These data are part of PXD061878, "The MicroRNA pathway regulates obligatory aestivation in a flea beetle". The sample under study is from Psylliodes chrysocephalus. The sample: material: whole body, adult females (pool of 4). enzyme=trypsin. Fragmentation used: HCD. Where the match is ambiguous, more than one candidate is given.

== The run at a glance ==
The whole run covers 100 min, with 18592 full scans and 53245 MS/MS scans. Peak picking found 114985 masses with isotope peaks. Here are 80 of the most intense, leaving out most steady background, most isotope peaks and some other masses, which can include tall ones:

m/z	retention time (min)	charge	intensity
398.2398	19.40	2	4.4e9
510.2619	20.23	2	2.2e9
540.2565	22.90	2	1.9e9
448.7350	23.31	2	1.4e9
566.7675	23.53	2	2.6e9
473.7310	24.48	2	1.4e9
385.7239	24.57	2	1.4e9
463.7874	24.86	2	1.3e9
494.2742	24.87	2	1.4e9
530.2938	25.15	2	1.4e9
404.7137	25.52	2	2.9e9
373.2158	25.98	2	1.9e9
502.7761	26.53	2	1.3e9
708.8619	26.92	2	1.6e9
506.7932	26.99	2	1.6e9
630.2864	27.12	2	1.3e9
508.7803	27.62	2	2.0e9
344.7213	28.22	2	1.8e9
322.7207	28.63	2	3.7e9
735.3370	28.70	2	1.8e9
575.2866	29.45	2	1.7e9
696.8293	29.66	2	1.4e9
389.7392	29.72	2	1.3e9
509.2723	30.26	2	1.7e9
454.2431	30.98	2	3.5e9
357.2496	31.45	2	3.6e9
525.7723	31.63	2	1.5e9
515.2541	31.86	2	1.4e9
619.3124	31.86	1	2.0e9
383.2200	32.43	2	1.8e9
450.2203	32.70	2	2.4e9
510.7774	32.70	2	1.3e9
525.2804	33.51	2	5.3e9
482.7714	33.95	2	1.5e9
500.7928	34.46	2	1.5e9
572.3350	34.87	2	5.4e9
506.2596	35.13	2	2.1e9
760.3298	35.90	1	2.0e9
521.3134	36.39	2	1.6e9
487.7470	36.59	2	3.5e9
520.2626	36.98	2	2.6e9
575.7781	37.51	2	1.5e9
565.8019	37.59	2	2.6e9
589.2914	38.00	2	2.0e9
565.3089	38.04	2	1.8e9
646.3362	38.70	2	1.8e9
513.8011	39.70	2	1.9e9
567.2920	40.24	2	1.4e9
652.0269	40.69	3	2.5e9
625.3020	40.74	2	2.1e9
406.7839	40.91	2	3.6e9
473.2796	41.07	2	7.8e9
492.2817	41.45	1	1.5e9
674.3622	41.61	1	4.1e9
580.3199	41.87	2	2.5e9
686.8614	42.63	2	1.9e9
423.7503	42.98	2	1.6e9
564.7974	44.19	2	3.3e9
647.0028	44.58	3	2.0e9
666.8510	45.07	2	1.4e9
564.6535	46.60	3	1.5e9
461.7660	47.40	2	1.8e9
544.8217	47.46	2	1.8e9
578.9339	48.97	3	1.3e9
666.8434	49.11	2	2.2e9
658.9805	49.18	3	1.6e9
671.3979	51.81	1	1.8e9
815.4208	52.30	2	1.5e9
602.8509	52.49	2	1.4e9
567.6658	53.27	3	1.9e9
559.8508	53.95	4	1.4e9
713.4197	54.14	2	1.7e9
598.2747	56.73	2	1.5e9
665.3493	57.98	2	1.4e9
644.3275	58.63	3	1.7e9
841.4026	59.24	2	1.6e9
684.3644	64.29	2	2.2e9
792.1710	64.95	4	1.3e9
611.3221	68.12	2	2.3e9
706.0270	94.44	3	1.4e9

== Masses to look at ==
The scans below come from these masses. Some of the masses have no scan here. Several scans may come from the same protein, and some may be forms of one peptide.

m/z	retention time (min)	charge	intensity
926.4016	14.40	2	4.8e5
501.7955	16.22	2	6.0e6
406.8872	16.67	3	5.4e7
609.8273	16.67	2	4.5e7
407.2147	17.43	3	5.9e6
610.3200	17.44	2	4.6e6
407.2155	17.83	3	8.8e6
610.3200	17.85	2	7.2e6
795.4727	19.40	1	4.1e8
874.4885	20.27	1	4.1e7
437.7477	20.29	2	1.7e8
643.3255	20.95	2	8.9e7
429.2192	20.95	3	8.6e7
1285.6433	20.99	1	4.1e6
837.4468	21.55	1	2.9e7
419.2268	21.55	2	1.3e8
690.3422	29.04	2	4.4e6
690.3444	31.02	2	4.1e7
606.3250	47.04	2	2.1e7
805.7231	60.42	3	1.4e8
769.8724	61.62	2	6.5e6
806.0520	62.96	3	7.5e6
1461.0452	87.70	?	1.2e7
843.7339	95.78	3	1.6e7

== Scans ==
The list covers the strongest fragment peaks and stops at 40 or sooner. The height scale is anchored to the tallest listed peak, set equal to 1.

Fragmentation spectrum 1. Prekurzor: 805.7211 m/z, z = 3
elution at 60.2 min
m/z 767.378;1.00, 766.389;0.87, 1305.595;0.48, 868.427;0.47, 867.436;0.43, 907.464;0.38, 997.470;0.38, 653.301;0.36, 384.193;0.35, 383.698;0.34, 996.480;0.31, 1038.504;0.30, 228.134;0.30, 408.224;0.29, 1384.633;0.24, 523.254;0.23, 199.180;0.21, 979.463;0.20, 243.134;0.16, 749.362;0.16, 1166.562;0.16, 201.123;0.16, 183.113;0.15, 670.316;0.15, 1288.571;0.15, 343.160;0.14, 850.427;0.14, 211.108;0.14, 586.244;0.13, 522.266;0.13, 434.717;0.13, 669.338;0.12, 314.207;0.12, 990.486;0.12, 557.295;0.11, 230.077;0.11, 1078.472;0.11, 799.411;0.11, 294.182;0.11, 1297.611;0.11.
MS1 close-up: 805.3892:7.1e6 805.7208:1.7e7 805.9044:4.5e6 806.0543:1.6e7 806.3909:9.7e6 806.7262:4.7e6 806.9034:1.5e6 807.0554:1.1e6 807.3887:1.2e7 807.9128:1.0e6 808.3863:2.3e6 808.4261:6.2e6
Ion assignments:
ion	m/z
y2+ +FK	294.182
y3+ +N	408.224
y4+ +N	522.266
y5+ +F	669.338
y6+ +P	766.389
y6++	383.698
y7+ +T	867.436
y8+ +E	996.480
b2+ +LN	228.134
b3+ +D	343.160
b5+ +NE	586.244
b8+ +YKL	990.486
b11+ +EAD	1305.595
b11++	653.301
y6-NH3+	749.362
b2-NH3+	211.108
b11-NH3+	1288.571
int ND	230.077
int LE	243.134
Possible sequences:
  LNDNEYKLEADIETPFNNFK with an M+1 precursor | 0.95
Source protein: Apolipophorin (PSYICH_LOCUS3168, A0A9P0CET2)

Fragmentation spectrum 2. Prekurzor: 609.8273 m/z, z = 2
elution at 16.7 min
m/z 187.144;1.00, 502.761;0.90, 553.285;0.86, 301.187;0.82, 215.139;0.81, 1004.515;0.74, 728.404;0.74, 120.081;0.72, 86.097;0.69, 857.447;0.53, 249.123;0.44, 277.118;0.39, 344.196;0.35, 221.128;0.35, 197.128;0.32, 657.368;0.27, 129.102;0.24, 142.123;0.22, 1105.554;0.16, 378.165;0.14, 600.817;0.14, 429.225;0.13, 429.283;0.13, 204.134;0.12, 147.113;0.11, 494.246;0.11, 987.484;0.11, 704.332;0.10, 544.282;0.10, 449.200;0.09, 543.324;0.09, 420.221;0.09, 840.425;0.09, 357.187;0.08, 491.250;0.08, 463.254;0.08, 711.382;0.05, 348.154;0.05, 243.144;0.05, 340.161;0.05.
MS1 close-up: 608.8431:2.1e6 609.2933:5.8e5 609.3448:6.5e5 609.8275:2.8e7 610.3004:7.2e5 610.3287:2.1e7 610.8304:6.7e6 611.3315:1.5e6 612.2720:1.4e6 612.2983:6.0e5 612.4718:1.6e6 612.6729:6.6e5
Ion assignments:
ion	m/z
y1+ +K	147.113
y2+ +G	204.134
y3+ +P	301.187
y4+ +K	429.283
y5+ +N	543.324
y6+ +N	657.368
y7+ +A	728.404
y8+ +E	857.447
y8++	429.225
y9+ +F	1004.515
y9++	502.761
y10+ +T	1105.554
y10++	553.285
b2+ +IT	215.139
b4+ +FE	491.250
y1-H2O+	129.102
y7-NH3+	711.382
y8-NH3+	840.425
y8-H2O++	420.221
y9-NH3+	987.484
y9-NH3++	494.246
b2-H2O+	197.128
b3-H2O+	344.196
a2+	187.144
a4+	463.254
parent-H2O++	600.817
int TF-CO	221.128
int NK	243.144
int TF	249.123
int FE	277.118
int FEA	348.154
int NNK	357.187
int TFE	378.165
int TFEA	449.200
immonium L/I	86.097
immonium F	120.081
Possible sequences:
  ITFEANNKPGK | 0.99
Source protein: Apolipophorin (PSYICH_LOCUS3168, A0A9P0CET2)

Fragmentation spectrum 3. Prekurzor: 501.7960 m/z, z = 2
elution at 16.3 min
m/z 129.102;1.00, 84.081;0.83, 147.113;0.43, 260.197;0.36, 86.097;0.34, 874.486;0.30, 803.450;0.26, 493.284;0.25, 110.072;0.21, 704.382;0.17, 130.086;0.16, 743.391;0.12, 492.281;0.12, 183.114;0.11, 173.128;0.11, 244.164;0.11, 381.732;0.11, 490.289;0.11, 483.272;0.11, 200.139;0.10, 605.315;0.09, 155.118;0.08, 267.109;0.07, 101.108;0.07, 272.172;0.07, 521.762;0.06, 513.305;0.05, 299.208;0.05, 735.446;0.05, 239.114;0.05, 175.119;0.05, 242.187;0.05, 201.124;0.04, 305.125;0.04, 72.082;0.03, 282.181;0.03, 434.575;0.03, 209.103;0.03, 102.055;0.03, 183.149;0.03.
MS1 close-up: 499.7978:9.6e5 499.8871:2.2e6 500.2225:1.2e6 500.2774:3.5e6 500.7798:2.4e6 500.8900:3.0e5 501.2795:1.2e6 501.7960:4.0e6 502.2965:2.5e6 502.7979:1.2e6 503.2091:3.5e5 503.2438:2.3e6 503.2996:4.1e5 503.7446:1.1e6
Ion assignments:
ion	m/z
y1+ +K	147.113
y2+ +I	260.197
y4+ +TE	490.289
y5+ +D	605.315
y6+ +V	704.382
y7+ +V	803.450
y8+ +A	874.486
b2+ +KA	200.139
b3+ +V	299.208
b5+ +VD	513.305
b7+ +TE	743.391
y1-H2O+	129.102
y1-NH3+	130.086
y2-H2O+	242.187
b2-NH3+	183.114
b3-NH3+	282.181
a1+	101.108
parent-NH3++	493.284
immonium V	72.082
immonium K-NH3	84.081
immonium L/I	86.097
immonium E	102.055
Possible sequences:
  KAVVDTEIK | 0.99
Source protein: Apolipophorin (PSYICH_LOCUS3168, A0A9P0CET2)

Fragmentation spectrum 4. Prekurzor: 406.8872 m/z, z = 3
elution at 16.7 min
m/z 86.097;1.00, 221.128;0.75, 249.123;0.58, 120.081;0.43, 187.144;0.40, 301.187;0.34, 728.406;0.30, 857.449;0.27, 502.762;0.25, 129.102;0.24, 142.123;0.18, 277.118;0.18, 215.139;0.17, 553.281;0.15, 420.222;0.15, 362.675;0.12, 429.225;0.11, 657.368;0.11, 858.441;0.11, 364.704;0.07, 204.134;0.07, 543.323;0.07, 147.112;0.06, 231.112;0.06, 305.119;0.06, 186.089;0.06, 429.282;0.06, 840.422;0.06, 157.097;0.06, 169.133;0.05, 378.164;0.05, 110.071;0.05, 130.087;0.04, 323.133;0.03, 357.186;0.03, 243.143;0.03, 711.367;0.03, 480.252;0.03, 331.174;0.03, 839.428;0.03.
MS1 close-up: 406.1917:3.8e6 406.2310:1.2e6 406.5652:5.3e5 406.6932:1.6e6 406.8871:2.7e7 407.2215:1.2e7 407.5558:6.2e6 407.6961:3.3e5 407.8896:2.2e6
Same neutral mass as scan 2, at another charge and at about the same time. The peaks in common include that scan's y4+, y5+, y6+, y7+, y8+, y8++, y9++ and y10++.
Ion assignments:
ion	m/z
y1+ +K	147.112
y2+ +G	204.134
y3+ +P	301.187
y4+ +K	429.282
y5+ +N	543.323
y6+ +N	657.368
y7+ +A	728.406
y7++	364.704
y8+ +E	857.449
y8++	429.225
y9++ +F	502.762
y10++ +T	553.281
b2+ +IT	215.139
y1-H2O+	129.102
y1-NH3+	130.087
y8-H2O+	839.428
y8-NH3+	840.422
y8-H2O++	420.222
a2+	187.144
int AN	186.089
int TF-CO	221.128
int TF-H2O	231.112
int NK	243.143
int TF	249.123
int FE	277.118
int NNK	357.186
int TFE	378.164
immonium L/I	86.097
immonium F	120.081
Possible sequences:
  ITFEANNKPGK | 0.99
Source protein: Apolipophorin (PSYICH_LOCUS3168, A0A9P0CET2)

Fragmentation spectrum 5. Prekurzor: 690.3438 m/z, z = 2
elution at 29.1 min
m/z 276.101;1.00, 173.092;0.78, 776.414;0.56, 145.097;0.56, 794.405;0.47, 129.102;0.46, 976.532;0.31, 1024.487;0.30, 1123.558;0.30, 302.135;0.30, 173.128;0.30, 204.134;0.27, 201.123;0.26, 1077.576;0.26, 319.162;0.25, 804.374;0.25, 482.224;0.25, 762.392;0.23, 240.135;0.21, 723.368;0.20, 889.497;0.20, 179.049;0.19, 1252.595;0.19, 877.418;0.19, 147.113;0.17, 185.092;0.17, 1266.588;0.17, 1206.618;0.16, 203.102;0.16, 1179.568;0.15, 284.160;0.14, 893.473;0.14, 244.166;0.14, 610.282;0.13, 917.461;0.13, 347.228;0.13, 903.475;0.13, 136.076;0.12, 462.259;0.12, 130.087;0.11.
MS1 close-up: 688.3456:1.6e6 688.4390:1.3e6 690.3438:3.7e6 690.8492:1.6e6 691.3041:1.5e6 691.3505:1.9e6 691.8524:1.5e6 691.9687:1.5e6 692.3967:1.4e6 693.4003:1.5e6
Ion assignments:
ion	m/z
y1+ +K	147.113
y2+ +G	204.134
y3+ +D	319.162
y4+ +Y	482.224
y5+ +Q	610.282
y6+ +L	723.368
y7+ +A	794.405
y8+ +V	893.473
y11+ +N(+0.98)GN	1179.568
y12+ +S	1266.588
b2+ +IS	201.123
y1-H2O+	129.102
y1-NH3+	130.087
y3-NH3+	302.135
a2+	173.128
immonium Y	136.076
Possible sequences:
  ISN(+0.98)GNVALQYDGK | 0.90
  ISNGN(+0.98)VALQYDGK | 0.05
Source protein: Apolipophorin (PSYICH_LOCUS3168, A0A9P0CET2)

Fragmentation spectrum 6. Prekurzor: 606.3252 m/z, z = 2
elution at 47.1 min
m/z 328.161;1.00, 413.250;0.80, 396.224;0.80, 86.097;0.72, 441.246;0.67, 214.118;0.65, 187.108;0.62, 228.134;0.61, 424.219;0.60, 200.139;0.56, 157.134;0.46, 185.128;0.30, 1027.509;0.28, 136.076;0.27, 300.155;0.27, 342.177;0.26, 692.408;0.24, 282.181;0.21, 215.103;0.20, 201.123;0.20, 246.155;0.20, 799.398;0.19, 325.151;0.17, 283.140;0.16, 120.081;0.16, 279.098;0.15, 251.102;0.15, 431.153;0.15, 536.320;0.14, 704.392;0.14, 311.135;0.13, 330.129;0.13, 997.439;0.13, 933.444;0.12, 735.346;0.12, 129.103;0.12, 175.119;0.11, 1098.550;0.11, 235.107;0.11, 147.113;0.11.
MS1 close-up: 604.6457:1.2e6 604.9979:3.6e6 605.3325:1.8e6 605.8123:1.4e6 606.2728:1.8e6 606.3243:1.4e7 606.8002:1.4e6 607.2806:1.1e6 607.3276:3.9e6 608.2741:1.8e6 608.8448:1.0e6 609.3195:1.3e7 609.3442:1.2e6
Ion assignments:
ion	m/z
y1+ +K	147.113
y6+	799.398
y8+ +DI	1027.509
y9+ +A	1098.550
b2+ +LA	185.128
b3+ +D	300.155
y1-H2O+	129.103
a2+	157.134
immonium L/I	86.097
immonium F	120.081
immonium Y	136.076
Possible sequences:
  LADIENFYVK | 0.65
Source protein: Apolipophorin (PSYICH_LOCUS3168, A0A9P0CET2), if the peptide is right

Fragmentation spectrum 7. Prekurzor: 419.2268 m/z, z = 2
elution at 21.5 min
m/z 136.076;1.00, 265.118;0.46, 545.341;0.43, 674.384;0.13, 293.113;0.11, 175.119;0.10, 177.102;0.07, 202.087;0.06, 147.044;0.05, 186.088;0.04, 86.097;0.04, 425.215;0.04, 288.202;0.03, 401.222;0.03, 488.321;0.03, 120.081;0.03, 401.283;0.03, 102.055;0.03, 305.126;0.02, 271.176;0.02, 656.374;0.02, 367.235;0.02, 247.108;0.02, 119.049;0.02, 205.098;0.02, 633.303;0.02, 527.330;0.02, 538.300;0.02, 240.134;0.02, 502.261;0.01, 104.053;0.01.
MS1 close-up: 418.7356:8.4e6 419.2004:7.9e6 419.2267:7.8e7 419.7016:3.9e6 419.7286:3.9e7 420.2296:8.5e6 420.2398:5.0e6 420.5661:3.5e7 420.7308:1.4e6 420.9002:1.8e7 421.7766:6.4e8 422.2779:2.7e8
Ion assignments:
ion	m/z
y1+ +R	175.119
y2+ +I	288.202
y3+ +L	401.283
y4+ +S	488.321
y5+ +G	545.341
y6+ +E	674.384
b2+ +YE	293.113
y2-NH3+	271.176
y5-H2O+	527.330
y6-H2O+	656.374
a2+	265.118
immonium L/I	86.097
immonium E	102.055
immonium Y	136.076
Possible sequences:
  YEGSLIR | 0.99
Source protein: Apolipophorin (PSYICH_LOCUS3168, A0A9P0CET2)

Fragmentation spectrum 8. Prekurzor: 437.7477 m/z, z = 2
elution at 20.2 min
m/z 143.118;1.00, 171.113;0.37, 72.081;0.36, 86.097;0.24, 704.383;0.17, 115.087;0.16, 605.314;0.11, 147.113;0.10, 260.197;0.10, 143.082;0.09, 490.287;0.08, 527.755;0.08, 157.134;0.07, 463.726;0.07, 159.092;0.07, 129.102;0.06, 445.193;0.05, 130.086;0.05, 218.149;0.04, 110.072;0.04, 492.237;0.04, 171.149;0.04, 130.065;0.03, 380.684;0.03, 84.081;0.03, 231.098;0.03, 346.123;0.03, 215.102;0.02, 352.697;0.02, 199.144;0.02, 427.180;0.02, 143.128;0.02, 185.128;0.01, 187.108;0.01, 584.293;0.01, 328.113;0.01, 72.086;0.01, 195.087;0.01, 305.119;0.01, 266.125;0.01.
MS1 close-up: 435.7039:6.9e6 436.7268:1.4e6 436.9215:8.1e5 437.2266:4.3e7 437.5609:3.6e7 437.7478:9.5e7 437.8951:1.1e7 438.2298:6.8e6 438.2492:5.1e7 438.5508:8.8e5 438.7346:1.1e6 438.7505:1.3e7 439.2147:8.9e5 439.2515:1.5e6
Relative to scan 3, this peptide measures about 128.10 Da lighter. Recurring here: that scan's y1+, y2+, y4+, y5+ and y6+. Moved by the same mass: that scan's b3+ to 171.113 (b2+ here).
Ion assignments:
ion	m/z
y1+ +K	147.113
y2+ +I	260.197
y4+ +TE	490.287
y5+ +D	605.314
y6+ +V	704.383
y6++	352.697
b2+ +AV	171.113
y1-H2O+	129.102
y1-NH3+	130.086
a2+	143.118
int VV-CO	171.149
int VD-CO	187.108
int VV	199.144
int VD	215.102
int TE	231.098
int DTE-H2O	328.113
int DTE	346.123
int VDTE	445.193
immonium V	72.081
immonium K-NH3	84.081
immonium L/I	86.097
Possible sequences:
  AVVDTEIK | 0.98
Source protein: Apolipophorin (PSYICH_LOCUS3168, A0A9P0CET2)

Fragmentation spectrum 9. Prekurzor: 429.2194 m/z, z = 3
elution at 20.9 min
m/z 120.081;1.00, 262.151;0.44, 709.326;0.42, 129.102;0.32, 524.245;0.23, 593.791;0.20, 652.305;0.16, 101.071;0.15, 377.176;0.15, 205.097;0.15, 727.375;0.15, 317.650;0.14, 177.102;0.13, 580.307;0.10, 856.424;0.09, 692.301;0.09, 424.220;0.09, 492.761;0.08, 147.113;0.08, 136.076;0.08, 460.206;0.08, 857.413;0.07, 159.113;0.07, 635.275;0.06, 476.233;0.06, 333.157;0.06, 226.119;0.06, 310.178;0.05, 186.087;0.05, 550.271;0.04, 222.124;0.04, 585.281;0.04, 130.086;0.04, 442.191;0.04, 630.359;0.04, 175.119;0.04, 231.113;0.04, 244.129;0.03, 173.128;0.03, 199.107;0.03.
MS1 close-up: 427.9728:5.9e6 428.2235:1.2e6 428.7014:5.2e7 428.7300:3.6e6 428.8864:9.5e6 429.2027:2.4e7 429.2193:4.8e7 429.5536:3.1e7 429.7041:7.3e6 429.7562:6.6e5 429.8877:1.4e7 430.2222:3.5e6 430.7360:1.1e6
Ion assignments:
ion	m/z
y1+ +K	147.113
y2+ +Y	310.178
y3+ +N	424.220
y4++ +V	262.151
y5+ +G	580.307
y6+ +F	727.375
y7+ +E	856.424
y8++ +K	492.761
y9++ +D	550.271
y10++ +S	593.791
y1-H2O+	129.102
y1-NH3+	130.086
y10-NH3++	585.281
a2+	159.113
int DK	244.129
int SDKE	460.206
immonium F	120.081
immonium Y	136.076
Possible sequences:
  VSDKEFGVNYK | 0.99
Source protein: Apolipophorin (PSYICH_LOCUS3168, A0A9P0CET2)
Further peaks fit a co-eluting peptide: FGQFDSR [z=2] - y1+ 175.119, b2+ 205.097, b3+ 333.157, y3+ 377.176, y4+ 524.245, y5+ 652.305, y6+ 709.326

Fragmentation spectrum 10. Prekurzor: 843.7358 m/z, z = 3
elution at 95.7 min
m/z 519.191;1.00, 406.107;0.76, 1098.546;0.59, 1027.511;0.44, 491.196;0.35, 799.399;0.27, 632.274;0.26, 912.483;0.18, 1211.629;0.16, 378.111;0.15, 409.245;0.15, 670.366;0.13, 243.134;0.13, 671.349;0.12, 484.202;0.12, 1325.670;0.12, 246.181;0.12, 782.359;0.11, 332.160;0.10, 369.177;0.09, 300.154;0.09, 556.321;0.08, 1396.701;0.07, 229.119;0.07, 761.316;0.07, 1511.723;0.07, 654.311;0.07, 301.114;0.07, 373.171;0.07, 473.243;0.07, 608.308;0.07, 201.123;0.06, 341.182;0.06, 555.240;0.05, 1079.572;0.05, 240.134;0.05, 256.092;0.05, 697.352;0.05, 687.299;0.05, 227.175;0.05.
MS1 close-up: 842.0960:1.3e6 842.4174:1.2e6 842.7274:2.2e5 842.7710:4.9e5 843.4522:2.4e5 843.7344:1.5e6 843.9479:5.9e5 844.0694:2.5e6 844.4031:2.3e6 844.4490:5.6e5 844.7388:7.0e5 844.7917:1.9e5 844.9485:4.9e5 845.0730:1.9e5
Ion assignments:
ion	m/z
y2+ +VK	246.181
y3+ +Y	409.245
y6+ +ENF	799.399
y7+ +I	912.483
y8+ +D	1027.511
y9+ +A	1098.546
y10+ +L	1211.629
y11+ +N	1325.670
y12+ +A	1396.701
y13+ +D	1511.723
b3+ +C(+39.99)DF	406.107
b4+ +L	519.191
b5+ +L	632.274
b6+ +E	761.316
a3+	378.111
a4+	491.196
int SL	201.123
int LL	227.175
int LD	229.119
int LE	243.134
int LEG	300.154
int DAN	301.114
int GSLD	373.171
Possible sequences:
  C(+39.99)DFLLEGSLDANLADIENFYVK | 0.70
Source protein: Apolipophorin (PSYICH_LOCUS3168, A0A9P0CET2), if the peptide is right

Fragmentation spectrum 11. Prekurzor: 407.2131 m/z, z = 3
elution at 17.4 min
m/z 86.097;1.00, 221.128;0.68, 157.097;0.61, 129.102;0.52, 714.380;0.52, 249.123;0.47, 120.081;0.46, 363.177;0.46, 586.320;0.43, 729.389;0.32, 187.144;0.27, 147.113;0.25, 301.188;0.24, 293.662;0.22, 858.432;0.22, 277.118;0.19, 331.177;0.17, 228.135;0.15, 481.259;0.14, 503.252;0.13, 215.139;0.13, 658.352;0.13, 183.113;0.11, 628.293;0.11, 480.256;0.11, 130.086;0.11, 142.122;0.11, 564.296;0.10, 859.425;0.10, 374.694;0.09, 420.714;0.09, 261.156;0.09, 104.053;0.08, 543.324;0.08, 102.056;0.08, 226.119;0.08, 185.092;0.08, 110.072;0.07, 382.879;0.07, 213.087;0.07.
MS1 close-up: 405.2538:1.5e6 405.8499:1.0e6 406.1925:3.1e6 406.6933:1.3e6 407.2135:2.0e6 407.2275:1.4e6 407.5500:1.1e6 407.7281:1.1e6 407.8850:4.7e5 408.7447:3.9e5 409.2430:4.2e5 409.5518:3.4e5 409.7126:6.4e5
Against scan 2, this peptide measures about 0.98 Da heavier. Recurring here: that scan's b2+, y1+, y3+ and y5+. Moved by the same mass, divided by the ion's charge: that scan's y6+ to 658.352, y7+ to 729.389, y8+ to 858.432, y9++ to 503.252.
Ion assignments:
ion	m/z
y1+ +K	147.113
y3+ +PG	301.188
y5+ +NK	543.324
y6+ +N(+0.98)	658.352
y7+ +A	729.389
y8+ +E	858.432
y9++ +F	503.252
b2+ +IT	215.139
y1-H2O+	129.102
y1-NH3+	130.086
y8-H2O++	420.714
a2+	187.144
immonium L/I	86.097
immonium E	102.056
immonium F	120.081
Possible sequences:
  ITFEAN(+0.98)NKPGK | 0.85
  ITFEANN(+0.98)KPGK | 0.05
Source protein: Apolipophorin (PSYICH_LOCUS3168, A0A9P0CET2)

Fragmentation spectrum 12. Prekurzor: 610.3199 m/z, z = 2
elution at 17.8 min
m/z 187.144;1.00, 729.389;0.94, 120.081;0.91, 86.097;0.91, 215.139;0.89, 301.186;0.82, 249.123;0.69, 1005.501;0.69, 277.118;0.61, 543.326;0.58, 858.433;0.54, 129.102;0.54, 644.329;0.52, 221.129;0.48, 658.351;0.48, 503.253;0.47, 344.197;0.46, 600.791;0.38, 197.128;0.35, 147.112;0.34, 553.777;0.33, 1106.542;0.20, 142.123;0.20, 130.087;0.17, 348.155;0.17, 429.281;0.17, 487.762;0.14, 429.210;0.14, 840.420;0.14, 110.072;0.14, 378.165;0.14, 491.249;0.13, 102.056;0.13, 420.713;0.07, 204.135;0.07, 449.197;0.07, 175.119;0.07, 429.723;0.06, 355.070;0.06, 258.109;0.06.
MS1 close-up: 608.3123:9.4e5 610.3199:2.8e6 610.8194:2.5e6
The same neutral mass as scan 11, in a different charge state and at about the same time. Recurring here: that scan's b2+, y1+, y3+, y5+, y6+, y7+, y8+ and y9++.
Ion assignments:
ion	m/z
y1+ +K	147.112
y2+ +G	204.135
y3+ +P	301.186
y4+ +K	429.281
y5+ +N	543.326
y6+ +N(+0.98)	658.351
y7+ +A	729.389
y8+ +E	858.433
y8++	429.723
y9+ +F	1005.501
y9++	503.253
y10+ +T	1106.542
y10++	553.777
b2+ +IT	215.139
b4+ +FE	491.249
y1-H2O+	129.102
y1-NH3+	130.087
y8-H2O+	840.420
y8-H2O++	420.713
b2-H2O+	197.128
b3-H2O+	344.197
a2+	187.144
int TF-CO	221.129
int TF	249.123
int FE	277.118
int FEA	348.155
int TFE	378.165
int AN(+0.98)NK	429.210
immonium L/I	86.097
immonium E	102.056
immonium F	120.081
Possible sequences:
  ITFEAN(+0.98)NKPGK | 0.95
  ITFEANN(+0.98)KPGK | 0.05
Source protein: Apolipophorin (PSYICH_LOCUS3168, A0A9P0CET2)

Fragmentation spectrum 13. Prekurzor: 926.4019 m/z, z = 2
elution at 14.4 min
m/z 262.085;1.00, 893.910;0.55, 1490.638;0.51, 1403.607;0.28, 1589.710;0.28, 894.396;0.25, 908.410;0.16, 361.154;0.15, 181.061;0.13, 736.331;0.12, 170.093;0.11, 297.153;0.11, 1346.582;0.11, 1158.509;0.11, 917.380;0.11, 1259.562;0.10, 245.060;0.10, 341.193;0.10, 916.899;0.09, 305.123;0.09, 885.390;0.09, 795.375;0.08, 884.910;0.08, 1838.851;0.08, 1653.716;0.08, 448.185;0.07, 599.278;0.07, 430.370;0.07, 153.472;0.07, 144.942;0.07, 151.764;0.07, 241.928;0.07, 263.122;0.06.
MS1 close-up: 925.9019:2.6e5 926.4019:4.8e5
Ion assignments:
ion	m/z
y3+ +HGK	341.193
y5+ +EE	599.278
y6+ +H	736.331
y8+ +TA	908.410
y10+ +SY	1158.509
y11+ +T	1259.562
y12+ +S	1346.582
y13+ +G	1403.607
y14+ +S	1490.638
y15+ +V	1589.710
y15++	795.375
b2+ +NM(+15.99)	262.085
b3+ +V	361.154
b4+ +S	448.185
b2-NH3+	245.060
b3-CH4SO+	297.153
parent-H2O++	916.899
parent-NH3++	917.380
Possible sequences:
  NM(+15.99)VSGSTSYTAHEEHGK with an M+1 precursor | 0.99
Source protein: Apolipophorin (PSYICH_LOCUS3168, A0A9P0CET2)

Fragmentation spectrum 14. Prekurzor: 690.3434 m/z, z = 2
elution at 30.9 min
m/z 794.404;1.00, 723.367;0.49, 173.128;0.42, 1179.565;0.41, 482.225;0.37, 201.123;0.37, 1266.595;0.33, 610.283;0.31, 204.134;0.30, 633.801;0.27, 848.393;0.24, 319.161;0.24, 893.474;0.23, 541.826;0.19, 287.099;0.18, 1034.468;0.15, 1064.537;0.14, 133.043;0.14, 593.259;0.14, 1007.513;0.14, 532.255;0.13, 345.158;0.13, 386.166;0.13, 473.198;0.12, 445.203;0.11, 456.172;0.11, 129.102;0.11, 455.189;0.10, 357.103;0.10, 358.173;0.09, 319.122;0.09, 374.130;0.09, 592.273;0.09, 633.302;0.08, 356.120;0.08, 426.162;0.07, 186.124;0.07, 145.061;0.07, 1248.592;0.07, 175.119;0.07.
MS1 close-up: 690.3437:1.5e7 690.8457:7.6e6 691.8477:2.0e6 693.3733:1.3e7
The same precursor as scan 5, but 2 min later. Recurring here: that scan's y3+, y4+, y5+, y6+, y7+, y8+, y11+ and y12+.
Ion assignments:
ion	m/z
y2+ +GK	204.134
y3+ +D	319.161
y4+ +Y	482.225
y5+ +Q	610.283
y6+ +L	723.367
y7+ +A	794.404
y8+ +V	893.474
y9+ +N	1007.513
y10+ +G	1064.537
y11+ +N(+0.98)	1179.565
y12+ +S	1266.595
y12++	633.801
b2+ +IS	201.123
y1-H2O+	129.102
y2-H2O+	186.124
y5-H2O+	592.273
y5-NH3+	593.259
y12-H2O+	1248.592
a2+	173.128
int N(+0.98)GN	287.099
int SN(+0.98)GN	374.130
int N(+0.98)GNV	386.166
Possible sequences:
  ISN(+0.98)GNVALQYDGK | 0.99
Source protein: Apolipophorin (PSYICH_LOCUS3168, A0A9P0CET2)

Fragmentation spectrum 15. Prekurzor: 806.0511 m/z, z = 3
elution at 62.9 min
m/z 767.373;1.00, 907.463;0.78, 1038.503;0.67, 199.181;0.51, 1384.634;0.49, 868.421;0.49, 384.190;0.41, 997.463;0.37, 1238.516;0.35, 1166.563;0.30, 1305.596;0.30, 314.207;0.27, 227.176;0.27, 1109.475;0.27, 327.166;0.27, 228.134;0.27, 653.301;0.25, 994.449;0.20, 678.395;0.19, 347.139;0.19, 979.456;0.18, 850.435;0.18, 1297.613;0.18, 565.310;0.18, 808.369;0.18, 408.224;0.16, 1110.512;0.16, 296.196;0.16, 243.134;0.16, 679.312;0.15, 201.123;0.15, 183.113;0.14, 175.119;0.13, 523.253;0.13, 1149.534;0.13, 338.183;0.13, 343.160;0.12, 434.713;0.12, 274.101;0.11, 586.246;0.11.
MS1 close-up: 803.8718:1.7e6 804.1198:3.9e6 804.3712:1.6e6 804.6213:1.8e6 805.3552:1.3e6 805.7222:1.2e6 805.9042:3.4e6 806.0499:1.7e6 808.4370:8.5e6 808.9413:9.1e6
Ion assignments:
ion	m/z
y3+ +NFK	408.224
y4+ +N(+0.98)	523.253
y6+ +PF	767.373
y6++	384.190
y7+ +T	868.421
y7++	434.713
y8+ +E	997.463
b2+ +LN	228.134
b3+ +D	343.160
b5+ +NE	586.246
b11+	1305.596
b11++	653.301
y8-H2O+	979.456
Possible sequences:
  LNDNEYKLEADIETPFN(+0.98)NFK with an M+1 precursor | 0.60
Source protein: Apolipophorin (PSYICH_LOCUS3168, A0A9P0CET2), if the peptide is right

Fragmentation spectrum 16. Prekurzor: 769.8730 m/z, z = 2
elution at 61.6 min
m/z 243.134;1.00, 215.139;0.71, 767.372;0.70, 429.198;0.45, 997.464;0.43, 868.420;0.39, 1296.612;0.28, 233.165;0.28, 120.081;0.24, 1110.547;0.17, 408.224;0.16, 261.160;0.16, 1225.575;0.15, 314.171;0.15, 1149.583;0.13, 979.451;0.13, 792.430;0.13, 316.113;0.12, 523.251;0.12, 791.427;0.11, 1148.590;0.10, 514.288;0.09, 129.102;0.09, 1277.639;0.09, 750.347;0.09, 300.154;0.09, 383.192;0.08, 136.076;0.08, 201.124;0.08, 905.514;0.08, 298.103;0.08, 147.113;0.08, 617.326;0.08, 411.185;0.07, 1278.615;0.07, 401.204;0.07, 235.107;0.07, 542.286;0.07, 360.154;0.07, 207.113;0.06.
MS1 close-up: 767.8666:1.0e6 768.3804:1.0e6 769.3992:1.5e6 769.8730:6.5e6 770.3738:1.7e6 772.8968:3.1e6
Ion assignments:
ion	m/z
y1+ +K	147.113
y3+ +NF	408.224
y4+ +N(+0.98)	523.251
y6+ +PF	767.372
y7+ +T	868.420
y8+ +E	997.464
y9+ +I	1110.547
y10+ +D	1225.575
y11+ +A	1296.612
b2+ +LE	243.134
b3+ +A	314.171
b4+ +D	429.198
b5+ +I	542.286
y1-H2O+	129.102
y6-NH3+	750.347
y8-H2O+	979.451
b4-H2O+	411.185
a2+	215.139
a4+	401.204
a5+	514.288
int EAD-H2O	298.103
int ADI	300.154
int EAD	316.113
int PFN(+0.98)	360.154
immonium F	120.081
Possible sequences:
  LEADIETPFN(+0.98)NFK | 0.98
Source protein: Apolipophorin (PSYICH_LOCUS3168, A0A9P0CET2)

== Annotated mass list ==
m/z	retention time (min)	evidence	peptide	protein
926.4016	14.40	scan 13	NM(+15.99)VSGSTSYTAHEEHGK with an M+1 precursor	Apolipophorin (A0A9P0CET2)
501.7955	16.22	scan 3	KAVVDTEIK	Apolipophorin (A0A9P0CET2)
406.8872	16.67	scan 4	ITFEANNKPGK	Apolipophorin (A0A9P0CET2)
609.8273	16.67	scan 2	ITFEANNKPGK	Apolipophorin (A0A9P0CET2)
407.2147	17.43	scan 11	ITFEAN(+0.98)NKPGK (site uncertain)	Apolipophorin (A0A9P0CET2)
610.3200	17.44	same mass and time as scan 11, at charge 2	ITFEAN(+0.98)NKPGK (site uncertain)	Apolipophorin (A0A9P0CET2)
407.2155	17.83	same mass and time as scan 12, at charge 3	ITFEAN(+0.98)NKPGK (site uncertain)	Apolipophorin (A0A9P0CET2)
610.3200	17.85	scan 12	ITFEAN(+0.98)NKPGK (site uncertain)	Apolipophorin (A0A9P0CET2)
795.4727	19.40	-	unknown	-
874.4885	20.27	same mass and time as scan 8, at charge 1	AVVDTEIK	Apolipophorin (A0A9P0CET2)
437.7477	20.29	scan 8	AVVDTEIK	Apolipophorin (A0A9P0CET2)
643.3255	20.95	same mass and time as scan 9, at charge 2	VSDKEFGVNYK	Apolipophorin (A0A9P0CET2)
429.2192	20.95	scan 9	VSDKEFGVNYK	Apolipophorin (A0A9P0CET2)
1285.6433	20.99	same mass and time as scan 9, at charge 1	VSDKEFGVNYK	Apolipophorin (A0A9P0CET2)
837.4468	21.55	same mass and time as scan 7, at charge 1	YEGSLIR	Apolipophorin (A0A9P0CET2)
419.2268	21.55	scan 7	YEGSLIR	Apolipophorin (A0A9P0CET2)
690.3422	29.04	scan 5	ISN(+0.98)GNVALQYDGK (site uncertain)	Apolipophorin (A0A9P0CET2)
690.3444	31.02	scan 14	ISN(+0.98)GNVALQYDGK	Apolipophorin (A0A9P0CET2)
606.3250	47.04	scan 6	LADIENFYVK (uncertain)	Apolipophorin (A0A9P0CET2), if the peptide is right
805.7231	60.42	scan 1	LNDNEYKLEADIETPFNNFK with an M+1 precursor	Apolipophorin (A0A9P0CET2)
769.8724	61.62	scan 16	LEADIETPFN(+0.98)NFK	Apolipophorin (A0A9P0CET2)
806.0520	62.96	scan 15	LNDNEYKLEADIETPFN(+0.98)NFK with an M+1 precursor (uncertain)	Apolipophorin (A0A9P0CET2), if the peptide is right
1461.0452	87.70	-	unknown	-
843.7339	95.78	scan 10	C(+39.99)DFLLEGSLDANLADIENFYVK (uncertain)	Apolipophorin (A0A9P0CET2), if the peptide is right

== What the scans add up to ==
- Scans 1, 2, 3, 4, 5, 7, 8, 9, 11, 12, 13, 14 and 16: 9 peptides of Apolipophorin (PSYICH_LOCUS3168, A0A9P0CET2). These scans cover residues 1784-1796, 1800-1826, 1855-1863, 1892-1902, 1942-1952 and 1967-1983 of its 3356 residues. Scans 6, 10 and 15 may belong here too.